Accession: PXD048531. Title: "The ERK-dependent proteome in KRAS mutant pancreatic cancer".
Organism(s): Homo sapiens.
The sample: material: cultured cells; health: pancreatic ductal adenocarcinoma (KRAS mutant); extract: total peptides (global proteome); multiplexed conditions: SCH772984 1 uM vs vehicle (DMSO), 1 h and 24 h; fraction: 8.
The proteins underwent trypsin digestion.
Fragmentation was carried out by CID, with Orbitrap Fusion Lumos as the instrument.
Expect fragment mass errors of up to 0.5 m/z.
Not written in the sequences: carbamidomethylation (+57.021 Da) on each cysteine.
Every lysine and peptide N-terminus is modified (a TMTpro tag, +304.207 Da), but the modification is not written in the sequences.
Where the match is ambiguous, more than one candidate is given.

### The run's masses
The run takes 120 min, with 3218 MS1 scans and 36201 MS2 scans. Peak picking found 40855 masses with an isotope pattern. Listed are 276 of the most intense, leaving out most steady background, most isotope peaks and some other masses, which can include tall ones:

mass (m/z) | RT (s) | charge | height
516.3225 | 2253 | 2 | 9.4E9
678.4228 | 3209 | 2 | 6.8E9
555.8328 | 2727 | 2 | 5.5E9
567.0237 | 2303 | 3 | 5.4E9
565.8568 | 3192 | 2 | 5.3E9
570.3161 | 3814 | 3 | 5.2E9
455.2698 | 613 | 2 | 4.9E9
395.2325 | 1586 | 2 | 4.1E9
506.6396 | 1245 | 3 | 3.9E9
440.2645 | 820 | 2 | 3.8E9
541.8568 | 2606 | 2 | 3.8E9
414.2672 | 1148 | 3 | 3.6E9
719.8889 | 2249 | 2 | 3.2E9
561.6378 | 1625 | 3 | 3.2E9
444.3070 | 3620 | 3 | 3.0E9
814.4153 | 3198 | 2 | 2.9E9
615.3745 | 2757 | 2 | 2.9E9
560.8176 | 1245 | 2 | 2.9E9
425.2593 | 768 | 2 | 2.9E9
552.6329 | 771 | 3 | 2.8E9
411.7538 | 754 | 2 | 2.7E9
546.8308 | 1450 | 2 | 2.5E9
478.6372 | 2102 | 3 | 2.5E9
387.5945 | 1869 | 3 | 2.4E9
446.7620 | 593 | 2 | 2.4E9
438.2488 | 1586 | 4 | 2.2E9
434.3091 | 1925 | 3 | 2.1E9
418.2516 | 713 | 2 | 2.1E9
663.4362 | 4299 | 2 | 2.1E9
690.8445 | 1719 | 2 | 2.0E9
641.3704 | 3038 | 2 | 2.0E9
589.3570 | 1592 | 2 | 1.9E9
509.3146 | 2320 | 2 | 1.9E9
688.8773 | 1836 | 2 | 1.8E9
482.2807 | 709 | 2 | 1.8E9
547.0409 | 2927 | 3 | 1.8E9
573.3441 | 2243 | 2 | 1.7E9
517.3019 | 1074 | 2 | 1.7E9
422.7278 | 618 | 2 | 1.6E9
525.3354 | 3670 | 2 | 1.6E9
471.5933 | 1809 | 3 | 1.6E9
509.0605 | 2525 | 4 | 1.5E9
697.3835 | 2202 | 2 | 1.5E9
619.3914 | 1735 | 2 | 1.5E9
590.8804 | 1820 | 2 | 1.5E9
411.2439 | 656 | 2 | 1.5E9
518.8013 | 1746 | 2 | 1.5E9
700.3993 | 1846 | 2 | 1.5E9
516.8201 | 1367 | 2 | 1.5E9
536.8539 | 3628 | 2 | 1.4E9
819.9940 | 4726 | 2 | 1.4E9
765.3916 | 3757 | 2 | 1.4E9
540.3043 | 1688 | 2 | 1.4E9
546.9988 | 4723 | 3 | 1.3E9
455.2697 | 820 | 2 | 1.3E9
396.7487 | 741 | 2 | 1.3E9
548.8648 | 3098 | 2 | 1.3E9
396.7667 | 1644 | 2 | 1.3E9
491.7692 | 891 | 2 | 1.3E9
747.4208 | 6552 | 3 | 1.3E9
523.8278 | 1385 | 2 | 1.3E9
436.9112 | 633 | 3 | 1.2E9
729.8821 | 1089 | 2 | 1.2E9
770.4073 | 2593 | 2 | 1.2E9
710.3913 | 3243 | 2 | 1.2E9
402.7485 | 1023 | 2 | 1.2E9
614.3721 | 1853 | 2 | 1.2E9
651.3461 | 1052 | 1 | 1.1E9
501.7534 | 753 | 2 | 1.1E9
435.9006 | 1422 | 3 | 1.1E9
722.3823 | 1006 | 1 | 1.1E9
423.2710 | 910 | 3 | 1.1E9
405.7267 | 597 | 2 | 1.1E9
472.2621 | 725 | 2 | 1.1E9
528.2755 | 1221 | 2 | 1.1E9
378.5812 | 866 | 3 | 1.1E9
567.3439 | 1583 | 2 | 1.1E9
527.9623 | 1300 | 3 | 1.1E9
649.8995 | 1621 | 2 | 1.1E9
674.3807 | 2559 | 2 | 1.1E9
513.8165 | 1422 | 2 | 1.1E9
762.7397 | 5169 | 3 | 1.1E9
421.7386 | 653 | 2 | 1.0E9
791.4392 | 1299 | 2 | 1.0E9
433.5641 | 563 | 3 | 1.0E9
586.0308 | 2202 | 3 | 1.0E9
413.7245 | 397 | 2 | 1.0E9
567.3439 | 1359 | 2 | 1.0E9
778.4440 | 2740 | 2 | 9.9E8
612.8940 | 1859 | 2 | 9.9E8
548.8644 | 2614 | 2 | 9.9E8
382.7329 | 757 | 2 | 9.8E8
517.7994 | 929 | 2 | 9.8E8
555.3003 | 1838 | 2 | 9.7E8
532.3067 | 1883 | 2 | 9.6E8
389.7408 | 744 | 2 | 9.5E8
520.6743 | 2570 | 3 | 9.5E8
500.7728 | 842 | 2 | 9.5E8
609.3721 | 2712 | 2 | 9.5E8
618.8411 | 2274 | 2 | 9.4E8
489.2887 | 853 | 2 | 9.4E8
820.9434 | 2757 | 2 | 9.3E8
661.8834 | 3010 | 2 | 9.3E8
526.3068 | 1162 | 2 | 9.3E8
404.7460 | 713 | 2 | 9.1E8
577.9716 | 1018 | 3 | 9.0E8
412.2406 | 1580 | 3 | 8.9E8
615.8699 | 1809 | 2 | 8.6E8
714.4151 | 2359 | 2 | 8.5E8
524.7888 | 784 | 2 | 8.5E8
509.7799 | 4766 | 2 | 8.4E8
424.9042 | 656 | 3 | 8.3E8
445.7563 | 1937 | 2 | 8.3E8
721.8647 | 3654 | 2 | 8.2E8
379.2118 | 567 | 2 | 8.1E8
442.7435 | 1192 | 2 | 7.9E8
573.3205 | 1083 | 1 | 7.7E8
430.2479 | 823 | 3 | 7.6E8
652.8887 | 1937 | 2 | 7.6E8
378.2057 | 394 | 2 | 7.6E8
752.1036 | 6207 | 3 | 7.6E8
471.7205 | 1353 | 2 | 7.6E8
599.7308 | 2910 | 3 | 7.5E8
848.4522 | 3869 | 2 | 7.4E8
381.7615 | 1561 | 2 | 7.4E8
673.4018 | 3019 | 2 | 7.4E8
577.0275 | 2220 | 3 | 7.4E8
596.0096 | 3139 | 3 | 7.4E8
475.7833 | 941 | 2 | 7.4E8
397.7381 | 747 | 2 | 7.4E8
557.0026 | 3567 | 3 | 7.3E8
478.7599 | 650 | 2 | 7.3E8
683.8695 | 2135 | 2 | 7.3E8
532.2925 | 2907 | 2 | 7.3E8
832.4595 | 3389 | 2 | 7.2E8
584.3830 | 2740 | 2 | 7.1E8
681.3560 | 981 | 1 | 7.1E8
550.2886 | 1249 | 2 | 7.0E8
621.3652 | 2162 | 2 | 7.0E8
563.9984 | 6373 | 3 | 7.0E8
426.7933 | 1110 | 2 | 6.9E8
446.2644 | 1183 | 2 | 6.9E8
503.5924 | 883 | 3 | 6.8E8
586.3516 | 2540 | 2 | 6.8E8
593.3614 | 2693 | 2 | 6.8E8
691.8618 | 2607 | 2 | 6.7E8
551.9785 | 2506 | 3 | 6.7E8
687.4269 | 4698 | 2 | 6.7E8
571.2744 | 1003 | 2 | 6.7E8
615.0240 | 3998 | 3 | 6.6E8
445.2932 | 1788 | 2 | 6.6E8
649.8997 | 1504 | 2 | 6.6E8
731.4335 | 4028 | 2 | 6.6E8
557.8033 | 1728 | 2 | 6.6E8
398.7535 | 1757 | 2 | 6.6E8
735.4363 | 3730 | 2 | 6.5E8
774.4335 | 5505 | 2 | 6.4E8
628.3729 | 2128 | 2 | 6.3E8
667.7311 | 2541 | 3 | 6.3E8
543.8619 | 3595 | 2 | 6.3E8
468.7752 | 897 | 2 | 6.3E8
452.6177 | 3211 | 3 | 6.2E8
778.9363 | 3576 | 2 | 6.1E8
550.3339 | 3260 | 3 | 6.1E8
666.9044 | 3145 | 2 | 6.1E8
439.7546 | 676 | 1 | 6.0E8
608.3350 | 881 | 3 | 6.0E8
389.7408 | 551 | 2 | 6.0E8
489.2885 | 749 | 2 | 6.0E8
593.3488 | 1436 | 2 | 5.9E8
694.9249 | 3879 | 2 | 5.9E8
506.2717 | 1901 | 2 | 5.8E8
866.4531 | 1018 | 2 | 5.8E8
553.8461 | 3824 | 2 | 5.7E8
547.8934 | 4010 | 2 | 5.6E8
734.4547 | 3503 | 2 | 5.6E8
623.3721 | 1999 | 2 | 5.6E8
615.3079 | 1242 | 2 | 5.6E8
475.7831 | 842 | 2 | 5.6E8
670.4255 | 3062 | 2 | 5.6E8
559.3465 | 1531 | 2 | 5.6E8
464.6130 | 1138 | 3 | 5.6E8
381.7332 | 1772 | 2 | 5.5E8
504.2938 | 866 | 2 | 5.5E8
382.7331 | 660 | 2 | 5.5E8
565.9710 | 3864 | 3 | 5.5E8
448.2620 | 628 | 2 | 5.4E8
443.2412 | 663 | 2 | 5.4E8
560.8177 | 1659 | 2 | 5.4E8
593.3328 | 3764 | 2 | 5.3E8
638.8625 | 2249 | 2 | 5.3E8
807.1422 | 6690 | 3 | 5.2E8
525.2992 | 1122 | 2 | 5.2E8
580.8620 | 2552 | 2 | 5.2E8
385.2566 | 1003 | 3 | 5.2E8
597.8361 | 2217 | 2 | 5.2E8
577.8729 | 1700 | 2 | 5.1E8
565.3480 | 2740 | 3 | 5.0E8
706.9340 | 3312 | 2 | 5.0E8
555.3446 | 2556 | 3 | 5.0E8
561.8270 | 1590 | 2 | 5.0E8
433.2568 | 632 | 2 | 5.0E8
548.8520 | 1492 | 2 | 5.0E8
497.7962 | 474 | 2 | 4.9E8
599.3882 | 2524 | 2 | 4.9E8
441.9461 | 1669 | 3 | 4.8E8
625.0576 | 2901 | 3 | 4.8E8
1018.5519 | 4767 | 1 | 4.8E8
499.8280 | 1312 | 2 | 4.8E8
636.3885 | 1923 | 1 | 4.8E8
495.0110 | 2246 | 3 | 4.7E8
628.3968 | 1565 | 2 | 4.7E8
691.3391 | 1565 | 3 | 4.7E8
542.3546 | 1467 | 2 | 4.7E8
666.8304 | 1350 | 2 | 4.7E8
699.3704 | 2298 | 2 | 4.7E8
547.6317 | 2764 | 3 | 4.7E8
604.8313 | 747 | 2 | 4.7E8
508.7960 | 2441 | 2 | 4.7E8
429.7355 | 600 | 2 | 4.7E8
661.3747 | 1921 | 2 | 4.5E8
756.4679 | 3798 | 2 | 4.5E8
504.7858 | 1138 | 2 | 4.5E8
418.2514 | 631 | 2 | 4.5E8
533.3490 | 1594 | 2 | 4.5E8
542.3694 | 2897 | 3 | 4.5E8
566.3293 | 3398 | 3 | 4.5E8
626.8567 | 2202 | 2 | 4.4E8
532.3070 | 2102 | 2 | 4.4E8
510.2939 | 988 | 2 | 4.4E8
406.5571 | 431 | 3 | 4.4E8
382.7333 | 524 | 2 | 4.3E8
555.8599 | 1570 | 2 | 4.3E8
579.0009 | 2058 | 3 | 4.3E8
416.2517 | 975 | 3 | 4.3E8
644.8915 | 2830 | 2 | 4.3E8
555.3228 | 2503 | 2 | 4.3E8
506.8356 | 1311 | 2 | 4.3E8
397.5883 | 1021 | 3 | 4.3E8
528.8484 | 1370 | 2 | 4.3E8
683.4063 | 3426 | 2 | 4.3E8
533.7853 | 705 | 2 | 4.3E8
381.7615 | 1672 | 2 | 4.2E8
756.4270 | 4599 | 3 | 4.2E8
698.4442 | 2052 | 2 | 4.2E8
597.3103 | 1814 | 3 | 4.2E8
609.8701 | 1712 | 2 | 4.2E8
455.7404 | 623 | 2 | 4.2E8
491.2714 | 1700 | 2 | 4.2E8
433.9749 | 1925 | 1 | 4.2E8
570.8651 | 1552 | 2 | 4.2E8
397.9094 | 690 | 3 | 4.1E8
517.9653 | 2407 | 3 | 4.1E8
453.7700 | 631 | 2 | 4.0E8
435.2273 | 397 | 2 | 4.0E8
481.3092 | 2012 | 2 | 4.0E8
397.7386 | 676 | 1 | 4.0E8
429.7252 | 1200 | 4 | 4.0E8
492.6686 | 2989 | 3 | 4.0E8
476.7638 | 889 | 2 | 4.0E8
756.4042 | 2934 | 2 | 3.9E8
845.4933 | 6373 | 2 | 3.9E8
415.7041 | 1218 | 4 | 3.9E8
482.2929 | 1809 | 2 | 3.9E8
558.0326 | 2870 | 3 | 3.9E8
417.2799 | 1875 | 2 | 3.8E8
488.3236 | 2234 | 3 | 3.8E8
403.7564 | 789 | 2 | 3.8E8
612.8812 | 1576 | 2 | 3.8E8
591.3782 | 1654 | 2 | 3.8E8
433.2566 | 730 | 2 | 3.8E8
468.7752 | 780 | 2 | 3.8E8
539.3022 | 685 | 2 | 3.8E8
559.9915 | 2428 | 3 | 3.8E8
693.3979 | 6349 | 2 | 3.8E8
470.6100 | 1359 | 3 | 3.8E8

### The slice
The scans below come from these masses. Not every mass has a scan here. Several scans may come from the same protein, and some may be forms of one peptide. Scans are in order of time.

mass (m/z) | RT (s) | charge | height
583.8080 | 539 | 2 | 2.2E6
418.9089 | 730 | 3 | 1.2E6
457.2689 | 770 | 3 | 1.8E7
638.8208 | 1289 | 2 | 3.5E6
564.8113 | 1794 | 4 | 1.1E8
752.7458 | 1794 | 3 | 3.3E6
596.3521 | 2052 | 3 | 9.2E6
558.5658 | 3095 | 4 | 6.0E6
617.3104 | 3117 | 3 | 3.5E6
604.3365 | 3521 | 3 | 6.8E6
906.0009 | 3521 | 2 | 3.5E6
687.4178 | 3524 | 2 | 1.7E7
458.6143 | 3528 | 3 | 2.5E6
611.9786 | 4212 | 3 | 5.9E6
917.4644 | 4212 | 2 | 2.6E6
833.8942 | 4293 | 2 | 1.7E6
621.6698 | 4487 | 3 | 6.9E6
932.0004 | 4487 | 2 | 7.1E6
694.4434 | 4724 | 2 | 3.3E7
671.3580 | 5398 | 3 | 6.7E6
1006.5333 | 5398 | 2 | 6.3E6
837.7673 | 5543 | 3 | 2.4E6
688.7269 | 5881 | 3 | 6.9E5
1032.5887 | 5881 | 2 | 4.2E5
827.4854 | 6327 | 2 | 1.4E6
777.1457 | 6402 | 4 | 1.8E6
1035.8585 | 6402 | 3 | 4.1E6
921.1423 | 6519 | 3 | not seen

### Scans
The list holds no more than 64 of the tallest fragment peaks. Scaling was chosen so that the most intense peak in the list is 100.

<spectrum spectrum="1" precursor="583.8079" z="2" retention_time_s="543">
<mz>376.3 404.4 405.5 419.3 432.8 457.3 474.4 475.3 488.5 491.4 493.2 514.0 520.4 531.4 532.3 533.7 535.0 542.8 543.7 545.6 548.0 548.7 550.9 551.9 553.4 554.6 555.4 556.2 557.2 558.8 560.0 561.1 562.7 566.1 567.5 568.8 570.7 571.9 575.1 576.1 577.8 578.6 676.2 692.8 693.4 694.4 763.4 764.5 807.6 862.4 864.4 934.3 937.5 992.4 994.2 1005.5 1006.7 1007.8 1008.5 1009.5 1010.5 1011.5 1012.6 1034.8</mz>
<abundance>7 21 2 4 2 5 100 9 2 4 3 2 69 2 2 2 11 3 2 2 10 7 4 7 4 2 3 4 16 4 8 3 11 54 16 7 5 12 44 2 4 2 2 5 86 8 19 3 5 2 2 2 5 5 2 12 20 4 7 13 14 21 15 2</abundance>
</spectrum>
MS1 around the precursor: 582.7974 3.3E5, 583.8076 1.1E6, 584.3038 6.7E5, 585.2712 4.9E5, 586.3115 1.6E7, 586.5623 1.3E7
Marked peaks:
a1 376.3
b1 404.4
b1 13C 405.5
y4-NH3 457.3
y4 474.4
y4 13C 475.3
b2 491.4
precursor-H2O++ 575.1
b4 693.4
b4 13C 694.4
y7 763.4
y7 13C 764.5
b5 807.6
b6 864.4
Peptide candidates:
1) VSSDNGQR, near certain, 99%
Protein: Phosphatidylcholine:ceramide cholinephosphotransferase 1 (SGMS1, Q86VZ5)

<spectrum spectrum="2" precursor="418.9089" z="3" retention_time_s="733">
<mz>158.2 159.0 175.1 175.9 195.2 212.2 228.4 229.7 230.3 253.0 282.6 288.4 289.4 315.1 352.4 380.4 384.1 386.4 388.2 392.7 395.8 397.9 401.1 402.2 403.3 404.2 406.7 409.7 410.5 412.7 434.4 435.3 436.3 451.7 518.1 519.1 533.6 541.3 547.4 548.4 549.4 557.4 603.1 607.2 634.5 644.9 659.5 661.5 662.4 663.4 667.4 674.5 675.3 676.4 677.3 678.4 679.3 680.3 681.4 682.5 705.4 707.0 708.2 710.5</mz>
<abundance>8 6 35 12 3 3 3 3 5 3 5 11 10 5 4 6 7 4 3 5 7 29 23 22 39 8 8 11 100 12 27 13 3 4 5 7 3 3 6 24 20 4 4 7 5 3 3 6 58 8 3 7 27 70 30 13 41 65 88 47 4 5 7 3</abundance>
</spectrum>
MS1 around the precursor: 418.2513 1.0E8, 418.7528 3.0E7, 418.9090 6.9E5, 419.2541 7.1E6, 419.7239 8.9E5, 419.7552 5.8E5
Marked peaks: no assignments
Peptide candidates: no peptide assigned

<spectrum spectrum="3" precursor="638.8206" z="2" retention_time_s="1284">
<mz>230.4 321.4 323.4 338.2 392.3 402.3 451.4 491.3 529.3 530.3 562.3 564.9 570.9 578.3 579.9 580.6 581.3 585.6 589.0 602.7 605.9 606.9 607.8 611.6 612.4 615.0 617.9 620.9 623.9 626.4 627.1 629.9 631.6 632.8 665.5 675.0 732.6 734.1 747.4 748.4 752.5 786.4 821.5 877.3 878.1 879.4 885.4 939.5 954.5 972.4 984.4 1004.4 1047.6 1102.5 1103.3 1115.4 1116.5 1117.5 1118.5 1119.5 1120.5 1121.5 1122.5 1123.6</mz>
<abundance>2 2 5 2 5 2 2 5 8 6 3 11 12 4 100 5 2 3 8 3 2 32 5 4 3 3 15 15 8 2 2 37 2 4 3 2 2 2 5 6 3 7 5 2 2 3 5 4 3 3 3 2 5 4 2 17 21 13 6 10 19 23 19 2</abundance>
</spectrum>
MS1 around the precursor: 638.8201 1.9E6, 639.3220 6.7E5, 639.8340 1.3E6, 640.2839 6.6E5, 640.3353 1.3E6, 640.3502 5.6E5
Marked peaks: no assignments
Peptide candidates: no reliable match

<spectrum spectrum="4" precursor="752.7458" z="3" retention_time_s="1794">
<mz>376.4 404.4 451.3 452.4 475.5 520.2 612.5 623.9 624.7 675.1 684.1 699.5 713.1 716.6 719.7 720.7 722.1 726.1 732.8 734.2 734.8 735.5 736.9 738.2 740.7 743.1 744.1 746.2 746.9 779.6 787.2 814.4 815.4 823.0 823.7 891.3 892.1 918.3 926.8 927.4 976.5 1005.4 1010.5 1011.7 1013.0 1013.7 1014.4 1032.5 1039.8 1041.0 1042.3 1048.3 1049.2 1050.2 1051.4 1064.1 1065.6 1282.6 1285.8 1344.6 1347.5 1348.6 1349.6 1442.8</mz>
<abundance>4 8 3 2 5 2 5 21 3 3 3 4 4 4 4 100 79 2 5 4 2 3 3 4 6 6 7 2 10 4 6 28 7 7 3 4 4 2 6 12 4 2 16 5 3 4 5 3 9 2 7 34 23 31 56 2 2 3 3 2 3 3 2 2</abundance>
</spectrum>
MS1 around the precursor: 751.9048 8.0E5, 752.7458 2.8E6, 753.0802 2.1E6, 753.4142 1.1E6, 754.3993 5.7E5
Marked peaks:
a1 376.4
b1 404.4
b2 475.5
b3 612.5
b6++ 623.9
b4 699.5
y11++ 722.1
precursor-H2O+++ 746.9
y12++ 779.6
b5 814.4
b5 13C 815.4
y13++ 823.0
y15++ 927.4
y10 1010.5
y11 1442.8
Peptide candidates:
1) VAHSDKPGSTSTASFR, very likely, 90%
Protein: Vesicle-associated membrane protein-associated protein A (VAPA, Q9P0L0)

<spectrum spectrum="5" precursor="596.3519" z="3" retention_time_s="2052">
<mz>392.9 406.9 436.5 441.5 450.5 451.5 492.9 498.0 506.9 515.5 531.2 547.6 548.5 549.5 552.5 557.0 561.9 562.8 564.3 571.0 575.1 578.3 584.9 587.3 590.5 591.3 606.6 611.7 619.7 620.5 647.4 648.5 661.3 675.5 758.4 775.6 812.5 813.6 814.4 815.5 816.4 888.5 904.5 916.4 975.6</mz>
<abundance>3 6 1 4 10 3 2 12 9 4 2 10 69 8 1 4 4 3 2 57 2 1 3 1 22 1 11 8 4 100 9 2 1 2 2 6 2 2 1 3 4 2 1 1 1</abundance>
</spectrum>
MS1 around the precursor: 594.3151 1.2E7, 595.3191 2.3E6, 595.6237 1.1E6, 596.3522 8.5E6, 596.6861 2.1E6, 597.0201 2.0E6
Marked peaks:
b5++ 406.9
b6-H2O++ 441.5
b6++ 450.5
b7-H2O++ 498.0
b7++ 506.9
y2 548.5
y2 13C 549.5
y7++ 557.0
b8-H2O++ 561.9
b8++ 571.0
b9++ 620.5
y3 647.4
y3 13C 648.5
y4 775.6
b5 812.5
Peptide candidates:
1) ANQGHSLQVPK, near certain, 99%
Protein: tRNA 2'-phosphotransferase 1 (TRPT1, Q86TN4)

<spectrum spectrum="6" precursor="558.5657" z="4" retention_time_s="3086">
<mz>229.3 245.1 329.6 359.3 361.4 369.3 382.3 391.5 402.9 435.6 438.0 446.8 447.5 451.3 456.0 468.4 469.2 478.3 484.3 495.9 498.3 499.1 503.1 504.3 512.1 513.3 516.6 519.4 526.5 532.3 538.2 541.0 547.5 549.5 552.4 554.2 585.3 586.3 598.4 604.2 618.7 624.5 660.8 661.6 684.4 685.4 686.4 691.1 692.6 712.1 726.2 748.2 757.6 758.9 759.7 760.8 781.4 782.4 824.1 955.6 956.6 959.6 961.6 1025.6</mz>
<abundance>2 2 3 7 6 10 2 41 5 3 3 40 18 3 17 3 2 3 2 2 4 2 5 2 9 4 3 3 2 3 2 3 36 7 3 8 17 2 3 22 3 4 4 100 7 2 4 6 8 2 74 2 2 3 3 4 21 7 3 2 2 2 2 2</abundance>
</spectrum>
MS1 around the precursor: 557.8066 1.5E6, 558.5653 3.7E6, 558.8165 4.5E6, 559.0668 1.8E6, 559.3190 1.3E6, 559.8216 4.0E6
Marked peaks: no assignments
Peptide candidates: unknown

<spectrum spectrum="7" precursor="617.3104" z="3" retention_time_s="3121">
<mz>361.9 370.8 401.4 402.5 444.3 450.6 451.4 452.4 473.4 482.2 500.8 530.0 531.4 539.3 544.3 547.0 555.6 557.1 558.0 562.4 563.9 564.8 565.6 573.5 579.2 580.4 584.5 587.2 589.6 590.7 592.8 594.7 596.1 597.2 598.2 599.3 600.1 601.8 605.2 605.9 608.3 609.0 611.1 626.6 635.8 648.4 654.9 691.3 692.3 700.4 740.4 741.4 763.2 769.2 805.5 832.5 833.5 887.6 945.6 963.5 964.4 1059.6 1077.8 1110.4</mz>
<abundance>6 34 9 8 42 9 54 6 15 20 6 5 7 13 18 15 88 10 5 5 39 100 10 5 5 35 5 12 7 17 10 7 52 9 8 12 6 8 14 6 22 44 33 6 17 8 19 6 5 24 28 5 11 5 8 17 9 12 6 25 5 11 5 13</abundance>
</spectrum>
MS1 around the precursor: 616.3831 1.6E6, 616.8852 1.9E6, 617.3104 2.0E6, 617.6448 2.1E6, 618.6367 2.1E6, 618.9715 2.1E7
Marked peaks:
y3++ 370.8
y4++ 444.3
y1 451.4
y1 13C 452.4
b6-H2O++ 473.4
b6++ 482.2
y5++ 500.8
b2-H2O 531.4
y6++ 544.3
b7-H2O++ 547.0
b7++ 555.6
y2-H2O 562.4
y2 580.4
y7-H2O++ 592.8
y7++ 601.8
b8++ 635.8
b3 648.4
b9-H2O++ 691.3
b9++ 700.4
y3 740.4
y3 13C 741.4
b4 763.2
y4 887.6
b6 963.5
b6 13C 964.4
b7 1110.4
Peptide candidates:
1) DEVDSLM(+15.99)CEK, near certain, 99%
Protein: Serine/threonine-protein kinase N2 (PKN2, Q16513)

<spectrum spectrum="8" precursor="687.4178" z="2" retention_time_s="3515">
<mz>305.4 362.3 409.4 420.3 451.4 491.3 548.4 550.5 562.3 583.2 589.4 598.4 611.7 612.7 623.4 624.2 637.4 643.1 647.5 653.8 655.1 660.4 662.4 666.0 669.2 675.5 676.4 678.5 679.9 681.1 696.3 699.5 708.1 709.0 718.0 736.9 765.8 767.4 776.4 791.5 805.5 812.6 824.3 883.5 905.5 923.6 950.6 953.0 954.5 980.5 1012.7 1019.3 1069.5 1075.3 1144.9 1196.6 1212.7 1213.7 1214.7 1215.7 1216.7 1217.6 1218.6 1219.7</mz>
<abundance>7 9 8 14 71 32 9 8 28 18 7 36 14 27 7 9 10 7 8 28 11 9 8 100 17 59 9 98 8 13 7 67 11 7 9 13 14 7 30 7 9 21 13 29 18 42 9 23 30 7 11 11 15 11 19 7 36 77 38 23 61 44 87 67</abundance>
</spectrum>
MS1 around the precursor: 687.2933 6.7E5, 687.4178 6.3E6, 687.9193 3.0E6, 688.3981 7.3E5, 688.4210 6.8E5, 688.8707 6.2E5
Marked peaks:
b1 362.3
y1 451.4
b2 491.3
b3 562.3
y2 598.4
a4 647.5
b4 675.5
b4 13C 676.4
precursor-H2O++ 678.5
y3 699.5
b5 776.4
y4 812.6
y5 883.5
b6-H2O 905.5
b6 923.6
y6 1012.7
Peptide candidates:
1) GEAITFK, near certain, 99%
Protein: Ceramide transfer protein (CERT1, Q9Y5P4)

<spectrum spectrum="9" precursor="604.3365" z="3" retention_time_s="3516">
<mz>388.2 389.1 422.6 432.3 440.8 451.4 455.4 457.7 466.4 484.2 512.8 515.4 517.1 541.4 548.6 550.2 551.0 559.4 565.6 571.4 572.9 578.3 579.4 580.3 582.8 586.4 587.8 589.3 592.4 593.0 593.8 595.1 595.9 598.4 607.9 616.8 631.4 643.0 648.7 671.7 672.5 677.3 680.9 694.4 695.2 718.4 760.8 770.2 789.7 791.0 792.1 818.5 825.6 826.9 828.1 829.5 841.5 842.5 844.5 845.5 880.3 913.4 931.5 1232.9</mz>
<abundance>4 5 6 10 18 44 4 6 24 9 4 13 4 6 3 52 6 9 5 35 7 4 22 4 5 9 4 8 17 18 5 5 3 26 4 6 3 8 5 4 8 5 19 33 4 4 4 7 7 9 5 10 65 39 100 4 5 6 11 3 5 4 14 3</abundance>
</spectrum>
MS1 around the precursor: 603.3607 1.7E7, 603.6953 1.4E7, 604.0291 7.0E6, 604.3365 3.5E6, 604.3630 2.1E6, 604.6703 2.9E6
Marked peaks:
y4++ 440.8
y1 451.4
b6++ 466.4
y5++ 484.2
b2 515.4
b7-H2O++ 550.2
b7++ 559.4
y2 579.4
y2 13C 580.3
precursor-H2O+++ 598.4
b8-H2O++ 607.9
b8++ 616.8
b9++ 680.9
y3 694.4
b5 844.5
b5 13C 845.5
b6 931.5
Peptide candidates:
1) PISNQSWDQK, near certain, 99%
Protein: Serine/threonine-protein kinase N2 (PKN2, Q16513)

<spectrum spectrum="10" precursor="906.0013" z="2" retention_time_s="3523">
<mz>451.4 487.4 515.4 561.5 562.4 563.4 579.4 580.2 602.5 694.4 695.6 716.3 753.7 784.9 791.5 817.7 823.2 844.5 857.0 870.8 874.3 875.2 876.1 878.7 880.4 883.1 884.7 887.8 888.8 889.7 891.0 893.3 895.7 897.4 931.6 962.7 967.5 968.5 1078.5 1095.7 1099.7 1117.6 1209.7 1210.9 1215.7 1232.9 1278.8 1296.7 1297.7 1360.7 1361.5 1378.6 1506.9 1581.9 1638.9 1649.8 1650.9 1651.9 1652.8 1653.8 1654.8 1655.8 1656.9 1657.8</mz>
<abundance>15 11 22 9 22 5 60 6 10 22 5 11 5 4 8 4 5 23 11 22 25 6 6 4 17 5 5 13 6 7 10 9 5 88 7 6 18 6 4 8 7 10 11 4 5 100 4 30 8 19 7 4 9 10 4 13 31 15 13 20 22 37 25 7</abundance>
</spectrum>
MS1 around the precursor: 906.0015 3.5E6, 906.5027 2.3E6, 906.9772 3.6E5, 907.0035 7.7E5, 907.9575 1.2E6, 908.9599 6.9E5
The same neutral mass as scan 9, at another charge and at about the same time. Shared peaks include scan 9's b2, b5, b6, y1, y2 and y3.
Marked peaks:
y1 451.4
a2 487.4
b2 515.4
y2-H2O 561.5
y2-NH3 562.4
y2-NH3 13C 563.4
y2 579.4
y2 13C 580.2
b3 602.5
y3 694.4
b4 716.3
b5 844.5
y4 880.4
precursor-H2O++ 897.4
b6 931.6
y5 967.5
y5 13C 968.5
y6-NH3 1078.5
y6 1095.7
b7-H2O 1099.7
b7 1117.6
y7 1209.7
y7 13C 1210.9
b8-NH3 1215.7
y8-H2O 1278.8
y8 1296.7
y8 13C 1297.7
b9 1360.7
b9 13C 1361.5
Peptide candidates:
1) PISNQSWDQK, near certain, 99%
Protein: Serine/threonine-protein kinase N2 (PKN2, Q16513)

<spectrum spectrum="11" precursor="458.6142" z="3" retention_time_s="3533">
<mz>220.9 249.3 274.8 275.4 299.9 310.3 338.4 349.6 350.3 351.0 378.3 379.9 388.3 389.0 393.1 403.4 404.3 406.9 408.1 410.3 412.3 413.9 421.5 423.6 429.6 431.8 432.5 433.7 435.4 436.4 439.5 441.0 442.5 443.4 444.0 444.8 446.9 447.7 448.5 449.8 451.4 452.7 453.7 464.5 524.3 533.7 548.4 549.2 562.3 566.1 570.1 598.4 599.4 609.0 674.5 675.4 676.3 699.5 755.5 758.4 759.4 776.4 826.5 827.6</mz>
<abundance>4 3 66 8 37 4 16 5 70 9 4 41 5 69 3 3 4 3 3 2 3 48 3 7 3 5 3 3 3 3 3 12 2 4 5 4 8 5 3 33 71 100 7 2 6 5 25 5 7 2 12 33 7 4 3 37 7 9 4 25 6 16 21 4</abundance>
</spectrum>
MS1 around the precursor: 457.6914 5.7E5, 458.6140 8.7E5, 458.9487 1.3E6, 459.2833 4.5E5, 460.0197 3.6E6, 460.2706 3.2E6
Same neutral mass as scan 8, in a different charge state and at about the same time. The peaks in common include that scan's b3, b4, b5, y1, y2 and y3.
Marked peaks:
y2++ 299.9
b4++ 338.4
y3++ 350.3
b5-H2O++ 379.9
b5++ 389.0
y4++ 406.9
y1 451.4
precursor-H2O+++ 452.7
b3 562.3
y2 598.4
y2 13C 599.4
b4 675.4
b4 13C 676.3
y3 699.5
b5-H2O 758.4
b5-H2O 13C 759.4
b5 776.4
Peptide candidates:
1) GEAITFK, near certain, 98%
Protein: Ceramide transfer protein (CERT1, Q9Y5P4)

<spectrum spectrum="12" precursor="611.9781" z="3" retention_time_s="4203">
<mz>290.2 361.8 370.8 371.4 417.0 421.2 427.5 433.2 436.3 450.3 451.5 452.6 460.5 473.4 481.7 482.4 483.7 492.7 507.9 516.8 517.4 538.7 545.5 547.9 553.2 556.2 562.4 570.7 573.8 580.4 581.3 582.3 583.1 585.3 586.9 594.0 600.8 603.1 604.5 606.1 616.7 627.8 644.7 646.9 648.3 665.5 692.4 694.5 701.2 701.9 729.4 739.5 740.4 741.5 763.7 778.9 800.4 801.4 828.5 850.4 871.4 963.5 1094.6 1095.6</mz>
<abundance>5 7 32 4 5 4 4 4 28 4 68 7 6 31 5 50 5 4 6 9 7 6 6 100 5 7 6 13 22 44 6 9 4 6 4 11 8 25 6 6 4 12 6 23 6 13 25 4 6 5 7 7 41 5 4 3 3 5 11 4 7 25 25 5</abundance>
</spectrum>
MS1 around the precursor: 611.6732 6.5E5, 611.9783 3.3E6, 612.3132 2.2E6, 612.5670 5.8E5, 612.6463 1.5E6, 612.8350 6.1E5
Relative to scan 7, the neutral mass is about 16.00 Da lighter. The peaks in common include that scan's b3, b6, b6++, y1, y2, y3 and y3++. Moved by the same mass, divided by the ion's charge: scan 7's b7 to 1094.6, b7++ to 547.9, b8++ to 627.8, b9++ to 692.4, y4 to 871.4.
Marked peaks:
y3++ 370.8
y4++ 436.3
y1 451.5
y1 13C 452.6
b6-H2O++ 473.4
b6++ 482.4
b7++ 547.9
y2-H2O 562.4
y2 580.4
y2 13C 581.3
y7++ 594.0
b8++ 627.8
b3 648.3
b9++ 692.4
y3 740.4
y3 13C 741.5
b5 850.4
y4 871.4
b6 963.5
b7 1094.6
b7 13C 1095.6
Peptide candidates:
1) DEVDSLMCEK, near certain, 99%
Protein: Serine/threonine-protein kinase N2 (PKN2, Q16513)

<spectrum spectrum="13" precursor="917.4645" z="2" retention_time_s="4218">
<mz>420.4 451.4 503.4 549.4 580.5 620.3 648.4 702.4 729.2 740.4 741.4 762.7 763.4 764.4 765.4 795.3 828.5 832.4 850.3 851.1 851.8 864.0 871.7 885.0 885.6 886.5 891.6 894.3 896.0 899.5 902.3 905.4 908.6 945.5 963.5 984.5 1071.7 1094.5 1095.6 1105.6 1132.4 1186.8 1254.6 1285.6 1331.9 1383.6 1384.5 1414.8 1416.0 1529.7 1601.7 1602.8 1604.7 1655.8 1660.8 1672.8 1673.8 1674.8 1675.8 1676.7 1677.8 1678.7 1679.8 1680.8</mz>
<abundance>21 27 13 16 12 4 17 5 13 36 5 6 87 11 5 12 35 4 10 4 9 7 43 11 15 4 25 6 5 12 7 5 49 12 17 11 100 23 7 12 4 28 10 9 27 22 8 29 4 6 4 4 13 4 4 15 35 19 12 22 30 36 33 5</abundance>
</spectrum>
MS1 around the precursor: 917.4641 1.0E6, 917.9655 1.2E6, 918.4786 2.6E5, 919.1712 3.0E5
Same neutral mass as scan 12, in a different charge state and at about the same time. Shared peaks include that scan's b3, b5, b6, b7, y1, y2, y3 and y4.
Marked peaks:
b1 420.4
y1 451.4
b2 549.4
y2 580.5
a3 620.3
b3 648.4
y3 740.4
y3 13C 741.4
b4 763.4
b4 13C 764.4
b5-H2O 832.4
b5 850.3
y4 871.7
precursor-H2O++ 908.6
b6-H2O 945.5
b6 963.5
y5 984.5
y6 1071.7
b7 1094.5
b7 13C 1095.6
y7 1186.8
b8 1254.6
y8 1285.6
b9 1383.6
b9 13C 1384.5
y9 1414.8
y9 13C 1416.0
Peptide candidates:
1) DEVDSLMCEK, near certain, 99%
Protein: Serine/threonine-protein kinase N2 (PKN2, Q16513)

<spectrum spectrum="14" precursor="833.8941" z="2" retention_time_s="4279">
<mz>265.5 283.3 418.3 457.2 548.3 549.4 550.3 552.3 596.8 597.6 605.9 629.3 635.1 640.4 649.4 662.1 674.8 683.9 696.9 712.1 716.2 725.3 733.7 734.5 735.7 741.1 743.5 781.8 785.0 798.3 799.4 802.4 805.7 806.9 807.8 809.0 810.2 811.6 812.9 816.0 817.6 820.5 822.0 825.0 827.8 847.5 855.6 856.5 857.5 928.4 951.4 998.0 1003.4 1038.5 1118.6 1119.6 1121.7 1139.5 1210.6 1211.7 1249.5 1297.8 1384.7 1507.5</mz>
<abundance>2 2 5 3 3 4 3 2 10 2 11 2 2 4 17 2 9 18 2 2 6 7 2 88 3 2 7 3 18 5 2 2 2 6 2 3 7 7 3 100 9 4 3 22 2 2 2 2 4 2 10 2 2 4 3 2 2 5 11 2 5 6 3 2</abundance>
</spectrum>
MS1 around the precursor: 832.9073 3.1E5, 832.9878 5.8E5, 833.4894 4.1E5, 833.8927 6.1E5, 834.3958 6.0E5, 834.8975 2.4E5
Marked peaks:
b1 418.3
y4 457.2
y6 629.3
y7 716.2
b5-H2O 802.4
b5 820.5
precursor-H2O++ 825.0
y8 847.5
b6 951.4
b7 1038.5
b8 1139.5
b9 1210.6
b9 13C 1211.7
y12 1249.5
b11 1384.7
Peptide candidates:
1) ISEDAMSTASSTY, near certain, 99%
Protein: Serine/threonine-protein phosphatase 4 regulatory subunit 1 (PPP4R1, Q8TF05)

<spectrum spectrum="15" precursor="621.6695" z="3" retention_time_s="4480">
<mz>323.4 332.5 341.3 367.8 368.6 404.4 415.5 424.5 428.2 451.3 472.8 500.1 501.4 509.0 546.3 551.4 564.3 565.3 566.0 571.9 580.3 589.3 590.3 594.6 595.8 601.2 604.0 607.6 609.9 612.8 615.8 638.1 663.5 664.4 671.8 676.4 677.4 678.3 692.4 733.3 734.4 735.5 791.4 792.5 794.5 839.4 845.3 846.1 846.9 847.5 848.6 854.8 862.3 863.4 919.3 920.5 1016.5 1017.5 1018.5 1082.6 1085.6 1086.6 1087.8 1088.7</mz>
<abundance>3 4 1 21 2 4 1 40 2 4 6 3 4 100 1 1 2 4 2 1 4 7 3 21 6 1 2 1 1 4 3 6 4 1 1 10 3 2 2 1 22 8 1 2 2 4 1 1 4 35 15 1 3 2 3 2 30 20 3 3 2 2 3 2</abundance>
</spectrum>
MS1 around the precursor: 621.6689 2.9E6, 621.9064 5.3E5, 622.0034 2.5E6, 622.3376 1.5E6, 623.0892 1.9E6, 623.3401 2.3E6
Marked peaks:
b5++ 367.8
b6++ 424.5
b7++ 472.8
b8++ 501.4
y9++ 509.0
y10++ 565.3
y5 589.3
y5 13C 590.3
b9++ 594.6
b4 663.5
b4 13C 664.4
y6 676.4
b5 734.4
b5 13C 735.5
b6 847.5
b6 13C 848.6
y8 919.3
y8 13C 920.5
y9 1016.5
y9 13C 1017.5
Peptide candidates:
1) ATSVALPGWSPSETR, near certain, 99%
Protein: Serine/threonine-protein kinase N2 (PKN2, Q16513)

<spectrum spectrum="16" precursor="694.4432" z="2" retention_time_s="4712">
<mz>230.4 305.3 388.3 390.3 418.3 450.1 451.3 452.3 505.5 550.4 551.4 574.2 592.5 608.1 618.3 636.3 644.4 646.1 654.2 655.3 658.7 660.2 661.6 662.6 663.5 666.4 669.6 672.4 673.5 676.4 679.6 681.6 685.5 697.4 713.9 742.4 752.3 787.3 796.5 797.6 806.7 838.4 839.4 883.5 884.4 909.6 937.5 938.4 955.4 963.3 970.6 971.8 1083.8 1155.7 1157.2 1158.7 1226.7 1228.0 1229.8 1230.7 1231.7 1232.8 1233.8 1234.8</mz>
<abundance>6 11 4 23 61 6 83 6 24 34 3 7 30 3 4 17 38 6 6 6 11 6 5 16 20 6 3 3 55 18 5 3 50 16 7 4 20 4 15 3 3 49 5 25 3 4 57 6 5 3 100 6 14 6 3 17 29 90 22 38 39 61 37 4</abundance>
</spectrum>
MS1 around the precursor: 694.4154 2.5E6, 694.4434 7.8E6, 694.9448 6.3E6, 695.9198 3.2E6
Marked peaks:
a1 390.3
b1 418.3
y1 451.3
y1 13C 452.3
b2 505.5
y2 550.4
y2 13C 551.4
b3 592.5
a4 663.5
b4-H2O 673.5
y3-H2O 679.6
precursor-H2O++ 685.5
y3 697.4
y4 796.5
y4 13C 797.6
b5 838.4
b5 13C 839.4
y5 883.5
y5 13C 884.4
a6 909.6
b6 937.5
b6 13C 938.4
y6 970.6
y6 13C 971.8
Peptide candidates:
1) LSSVFVK, near certain, 99%
Protein: Isoform 2 of Microtubule-actin cross-linking factor 1, isoforms 1/2/3/4/5 (MACF1, Q9UPN3-2) (or a close relative)

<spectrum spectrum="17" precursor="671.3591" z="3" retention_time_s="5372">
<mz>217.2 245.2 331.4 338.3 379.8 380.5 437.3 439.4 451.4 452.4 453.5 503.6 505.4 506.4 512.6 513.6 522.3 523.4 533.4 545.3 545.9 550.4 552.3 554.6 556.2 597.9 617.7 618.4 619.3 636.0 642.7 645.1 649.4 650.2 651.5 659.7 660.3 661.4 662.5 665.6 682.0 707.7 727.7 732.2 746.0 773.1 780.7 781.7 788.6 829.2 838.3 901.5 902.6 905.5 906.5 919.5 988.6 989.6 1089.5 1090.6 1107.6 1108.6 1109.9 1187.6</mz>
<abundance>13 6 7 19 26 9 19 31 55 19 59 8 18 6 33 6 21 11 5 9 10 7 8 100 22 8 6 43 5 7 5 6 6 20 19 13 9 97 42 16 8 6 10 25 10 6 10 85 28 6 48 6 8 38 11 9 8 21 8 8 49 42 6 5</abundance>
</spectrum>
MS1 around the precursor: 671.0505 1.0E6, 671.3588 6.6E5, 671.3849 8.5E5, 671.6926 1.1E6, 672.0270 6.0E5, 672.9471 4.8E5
Marked peaks:
y2 338.3
b4++ 379.8
y3 437.3
b5++ 453.5
a2 505.4
b2 533.4
y9-H2O++ 545.3
y4 550.4
b7++ 552.3
y9++ 554.6
b3 661.4
b3 13C 662.5
precursor-H2O+++ 665.6
b10++ 732.2
b11++ 788.6
b12-H2O++ 829.2
b12++ 838.3
b5 905.5
b5 13C 906.5
b13++ 919.5
y9-H2O 1089.5
y9 1107.6
y9 13C 1108.6
Peptide candidates:
1) DLQPFPTCQALVYR, near certain, 99%
Protein: Ribosome biogenesis protein BOP1 (BOP1, Q14137)

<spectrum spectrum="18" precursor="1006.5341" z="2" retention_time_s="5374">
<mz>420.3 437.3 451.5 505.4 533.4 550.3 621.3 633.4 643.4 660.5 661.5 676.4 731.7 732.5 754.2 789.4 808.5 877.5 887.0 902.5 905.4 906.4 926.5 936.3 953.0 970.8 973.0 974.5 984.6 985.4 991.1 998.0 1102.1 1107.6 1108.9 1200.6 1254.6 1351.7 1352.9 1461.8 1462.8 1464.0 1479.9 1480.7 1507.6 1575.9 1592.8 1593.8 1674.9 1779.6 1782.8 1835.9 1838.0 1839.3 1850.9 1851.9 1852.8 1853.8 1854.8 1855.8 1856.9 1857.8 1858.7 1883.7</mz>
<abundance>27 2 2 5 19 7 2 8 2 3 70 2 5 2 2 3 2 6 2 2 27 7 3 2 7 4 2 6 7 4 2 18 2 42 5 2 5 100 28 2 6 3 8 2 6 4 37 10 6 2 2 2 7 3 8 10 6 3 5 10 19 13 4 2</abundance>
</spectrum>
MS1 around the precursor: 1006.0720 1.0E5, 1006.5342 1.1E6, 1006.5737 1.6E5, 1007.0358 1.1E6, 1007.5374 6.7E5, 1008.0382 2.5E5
Same neutral mass as scan 17, in a different charge state and at about the same time. Shared peaks include scan 17's b2, b3, b5, y3, y4 and y9.
Marked peaks:
b1 420.3
y3 437.3
a2 505.4
b2 533.4
y4 550.3
a3 633.4
b3-H2O 643.4
b3 661.5
y11++ 676.4
a5 877.5
b5 905.4
b5 13C 906.4
a6 974.5
b6-H2O 984.6
y9 1107.6
y10 1254.6
y11 1351.7
y11 13C 1352.9
y12-H2O 1461.8
b10 1462.8
b10 13C 1464.0
y12 1479.9
y12 13C 1480.7
y13 1592.8
y13 13C 1593.8
b12 1674.9
b13 1838.0
Peptide candidates:
1) DLQPFPTCQALVYR, near certain, 99%
Protein: Ribosome biogenesis protein BOP1 (BOP1, Q14137)

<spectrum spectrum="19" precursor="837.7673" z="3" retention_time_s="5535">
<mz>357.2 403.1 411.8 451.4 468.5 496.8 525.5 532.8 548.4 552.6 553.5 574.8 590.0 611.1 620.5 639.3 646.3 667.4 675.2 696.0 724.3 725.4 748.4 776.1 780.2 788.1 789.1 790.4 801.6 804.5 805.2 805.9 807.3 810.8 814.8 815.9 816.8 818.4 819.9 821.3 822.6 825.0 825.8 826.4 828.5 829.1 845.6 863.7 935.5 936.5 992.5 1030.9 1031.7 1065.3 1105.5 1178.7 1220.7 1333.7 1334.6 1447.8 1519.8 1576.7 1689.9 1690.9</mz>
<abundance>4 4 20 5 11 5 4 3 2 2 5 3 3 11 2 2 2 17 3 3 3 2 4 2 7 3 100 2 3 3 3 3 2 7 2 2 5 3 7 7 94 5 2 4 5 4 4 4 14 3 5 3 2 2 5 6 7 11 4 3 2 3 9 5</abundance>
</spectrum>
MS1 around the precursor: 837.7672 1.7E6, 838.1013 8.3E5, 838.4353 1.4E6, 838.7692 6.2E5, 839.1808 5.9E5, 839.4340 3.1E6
Marked peaks:
y4++ 411.8
y1 451.4
y5++ 468.5
y7++ 590.0
b8++ 611.1
b3 620.5
y8++ 646.3
b9++ 667.4
b4 748.4
b11++ 789.1
y4-H2O 804.5
y4 822.6
y11++ 825.0
y5 935.5
y5 13C 936.5
b6 992.5
b7 1105.5
y7 1178.7
b8 1220.7
b9 1333.7
b9 13C 1334.6
b10 1447.8
y10 1519.8
b11 1576.7
b12 1689.9
b12 13C 1690.9
Peptide candidates:
1) SDLQDELDINELPNCK, near certain, 99%
Protein: Serine/threonine-protein phosphatase 4 regulatory subunit 1 (PPP4R1, Q8TF05)

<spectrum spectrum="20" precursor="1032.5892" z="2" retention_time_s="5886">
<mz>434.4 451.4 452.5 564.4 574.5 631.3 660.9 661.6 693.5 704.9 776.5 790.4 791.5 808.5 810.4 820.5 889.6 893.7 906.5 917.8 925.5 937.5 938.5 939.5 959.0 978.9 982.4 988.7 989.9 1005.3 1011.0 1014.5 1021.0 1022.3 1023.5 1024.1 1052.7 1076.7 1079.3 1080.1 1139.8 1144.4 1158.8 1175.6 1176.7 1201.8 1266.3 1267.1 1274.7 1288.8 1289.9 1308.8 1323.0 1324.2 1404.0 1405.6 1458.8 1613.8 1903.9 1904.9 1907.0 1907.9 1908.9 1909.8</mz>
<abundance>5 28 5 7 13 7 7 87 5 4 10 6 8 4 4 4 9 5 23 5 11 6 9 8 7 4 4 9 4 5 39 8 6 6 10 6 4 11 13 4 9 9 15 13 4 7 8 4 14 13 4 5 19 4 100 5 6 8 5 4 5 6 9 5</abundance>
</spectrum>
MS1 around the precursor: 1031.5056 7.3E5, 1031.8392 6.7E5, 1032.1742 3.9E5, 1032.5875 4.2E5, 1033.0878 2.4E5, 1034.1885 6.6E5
Marked peaks:
y1 451.4
y1 13C 452.5
y2 564.4
y3 661.6
y4 776.5
b4 791.5
y5 889.6
b5 906.5
y6 988.7
precursor-H2O++ 1023.5
b7 1076.7
y8 1158.8
b8 1175.6
b8 13C 1176.7
b9 1288.8
b9 13C 1289.9
b10 1404.0
Peptide candidates:
1) EVEEN(+0.98)GIVLDPLK, near certain, 99%
Protein: Ceramide transfer protein (CERT1, Q9Y5P4)

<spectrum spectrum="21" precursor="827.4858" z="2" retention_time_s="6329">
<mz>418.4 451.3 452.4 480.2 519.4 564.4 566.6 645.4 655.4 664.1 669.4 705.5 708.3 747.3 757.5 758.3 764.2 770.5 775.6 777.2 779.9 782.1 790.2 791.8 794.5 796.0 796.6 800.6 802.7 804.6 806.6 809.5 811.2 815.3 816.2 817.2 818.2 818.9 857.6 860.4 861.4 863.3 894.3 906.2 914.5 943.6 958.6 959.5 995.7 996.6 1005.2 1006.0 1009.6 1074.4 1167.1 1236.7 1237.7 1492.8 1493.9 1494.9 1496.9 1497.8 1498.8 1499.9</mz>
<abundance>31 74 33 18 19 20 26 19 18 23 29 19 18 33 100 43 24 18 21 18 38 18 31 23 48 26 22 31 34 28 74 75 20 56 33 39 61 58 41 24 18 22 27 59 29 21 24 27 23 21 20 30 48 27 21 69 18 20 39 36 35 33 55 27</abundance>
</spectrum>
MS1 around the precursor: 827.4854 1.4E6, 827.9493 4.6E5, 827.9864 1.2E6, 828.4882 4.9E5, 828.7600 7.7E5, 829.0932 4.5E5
Marked peaks:
b1 418.4
b2 519.4
b4 747.3
y6 794.5
precursor-H2O++ 818.2
b5 860.4
b6 959.5
y10 1236.7
y10 13C 1237.7
Peptide candidates:
1) ITNNIVYFLPR, very likely, 90%
Protein: Trimethylguanosine synthase (TGS1, Q96RS0)

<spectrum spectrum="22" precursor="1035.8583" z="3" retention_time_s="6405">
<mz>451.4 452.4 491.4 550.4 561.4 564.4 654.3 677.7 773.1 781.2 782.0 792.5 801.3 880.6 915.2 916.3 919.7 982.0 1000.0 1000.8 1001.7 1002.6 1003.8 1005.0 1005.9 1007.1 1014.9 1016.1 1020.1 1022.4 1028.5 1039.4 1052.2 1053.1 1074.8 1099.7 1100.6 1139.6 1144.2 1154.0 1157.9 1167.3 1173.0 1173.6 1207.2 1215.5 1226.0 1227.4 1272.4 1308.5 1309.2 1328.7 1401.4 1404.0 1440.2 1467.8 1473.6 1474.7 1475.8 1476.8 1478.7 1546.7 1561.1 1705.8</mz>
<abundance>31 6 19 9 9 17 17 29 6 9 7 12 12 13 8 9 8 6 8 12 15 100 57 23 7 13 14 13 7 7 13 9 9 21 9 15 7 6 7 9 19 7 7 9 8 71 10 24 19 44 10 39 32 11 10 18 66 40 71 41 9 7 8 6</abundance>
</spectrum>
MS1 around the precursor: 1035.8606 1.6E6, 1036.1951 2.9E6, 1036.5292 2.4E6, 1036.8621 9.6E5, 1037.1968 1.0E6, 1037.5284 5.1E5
Marked peaks:
y1 451.4
y1 13C 452.4
b1 491.4
b7++ 550.4
y2 564.4
b2 654.3
y10++ 781.2
y4 792.5
y13++ 880.6
y6 1002.6
y6 13C 1003.8
b6 1028.5
y16++ 1039.4
b7 1099.7
b7 13C 1100.6
y7 1139.6
y19-H2O++ 1144.2
b18++ 1157.9
b19++ 1215.5
y21++ 1308.5
b13 1705.8
Peptide candidates:
1) WYFGGLASCGAACCTHPLDLLK, near certain, 99%
Protein: Mitochondrial dicarboxylate carrier (SLC25A10, Q9UBX3)

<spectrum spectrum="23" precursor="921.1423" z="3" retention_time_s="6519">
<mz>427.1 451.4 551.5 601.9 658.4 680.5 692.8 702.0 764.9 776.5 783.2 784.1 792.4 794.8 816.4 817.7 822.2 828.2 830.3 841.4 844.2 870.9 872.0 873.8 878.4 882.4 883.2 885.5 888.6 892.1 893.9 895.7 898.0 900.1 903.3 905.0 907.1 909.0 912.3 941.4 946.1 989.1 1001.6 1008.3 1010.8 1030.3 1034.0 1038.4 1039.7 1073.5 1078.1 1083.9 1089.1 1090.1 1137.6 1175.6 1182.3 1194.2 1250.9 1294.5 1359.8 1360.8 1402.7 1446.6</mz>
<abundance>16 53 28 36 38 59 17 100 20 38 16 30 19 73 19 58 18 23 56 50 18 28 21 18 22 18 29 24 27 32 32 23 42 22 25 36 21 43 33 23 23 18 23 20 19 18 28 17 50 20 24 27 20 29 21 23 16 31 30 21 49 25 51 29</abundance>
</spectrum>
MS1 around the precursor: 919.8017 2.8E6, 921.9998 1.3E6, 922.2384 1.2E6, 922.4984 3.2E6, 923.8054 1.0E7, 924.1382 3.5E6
Marked peaks:
b2 551.5
y12++ 680.5
b4 776.5
b7 1073.5
b18++ 1137.6
y10 1175.6
b19++ 1194.2
b20++ 1250.9
b21++ 1294.5
y12 1359.8
y12 13C 1360.8
b10 1402.7
y13 1446.6
Peptide candidates:
1) FVPQPAEELSPSSPMDAWILSR, very likely, 90%
Protein: Valine--tRNA ligase, mitochondrial (VARS2, Q5ST30)

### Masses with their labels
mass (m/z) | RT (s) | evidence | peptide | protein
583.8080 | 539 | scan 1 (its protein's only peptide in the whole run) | VSSDNGQR | SGMS1 (rests on one peptide)
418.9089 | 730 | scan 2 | unknown | -
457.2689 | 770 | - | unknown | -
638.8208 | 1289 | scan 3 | unknown | -
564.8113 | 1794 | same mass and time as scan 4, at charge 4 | VAHSDKPGSTSTASFR | VAPA
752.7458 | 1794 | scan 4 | VAHSDKPGSTSTASFR | VAPA
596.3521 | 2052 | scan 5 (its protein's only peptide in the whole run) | ANQGHSLQVPK | TRPT1 (rests on one peptide)
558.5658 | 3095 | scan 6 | unknown | -
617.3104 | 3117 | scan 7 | DEVDSLM(+15.99)CEK | PKN2
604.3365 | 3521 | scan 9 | PISNQSWDQK | PKN2
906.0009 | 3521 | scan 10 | PISNQSWDQK | PKN2
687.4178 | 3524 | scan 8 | GEAITFK | CERT1
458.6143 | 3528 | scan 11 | GEAITFK | CERT1
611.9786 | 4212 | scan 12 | DEVDSLMCEK | PKN2
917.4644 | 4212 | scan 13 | DEVDSLMCEK | PKN2
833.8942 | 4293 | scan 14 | ISEDAMSTASSTY | PPP4R1
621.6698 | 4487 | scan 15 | ATSVALPGWSPSETR | PKN2
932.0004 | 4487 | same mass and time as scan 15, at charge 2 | ATSVALPGWSPSETR | PKN2
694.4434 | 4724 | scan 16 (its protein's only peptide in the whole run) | LSSVFVK | MACF1 (or a close relative) (rests on one peptide)
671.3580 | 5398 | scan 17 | DLQPFPTCQALVYR | BOP1
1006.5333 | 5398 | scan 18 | DLQPFPTCQALVYR | BOP1
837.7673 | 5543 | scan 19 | SDLQDELDINELPNCK | PPP4R1
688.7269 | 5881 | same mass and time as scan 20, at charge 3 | EVEEN(+0.98)GIVLDPLK | CERT1
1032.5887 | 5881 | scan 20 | EVEEN(+0.98)GIVLDPLK | CERT1
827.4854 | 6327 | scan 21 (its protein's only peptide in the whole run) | ITNNIVYFLPR | TGS1 (rests on one peptide)
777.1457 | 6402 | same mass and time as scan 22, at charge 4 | WYFGGLASCGAACCTHPLDLLK | SLC25A10
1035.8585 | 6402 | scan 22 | WYFGGLASCGAACCTHPLDLLK | SLC25A10
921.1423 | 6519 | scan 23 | FVPQPAEELSPSSPMDAWILSR | VARS2

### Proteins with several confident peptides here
- Scans 7, 9, 10, 12, 13 and 15: 3 peptides of Serine/threonine-protein kinase N2 (PKN2, Q16513). These scans cover residues 351-365, 411-420 and 697-706 of its 984 residues.
- Scans 8, 11 and 20: 2 peptides of Ceramide transfer protein (CERT1, Q9Y5P4). These scans cover residues 243-249 and 433-445 of its 624 residues.
- Scans 14 and 19: 2 peptides of Serine/threonine-protein phosphatase 4 regulatory subunit 1 (PPP4R1, Q8TF05). These scans cover residues 552-567 and 938-950 of its 950 residues.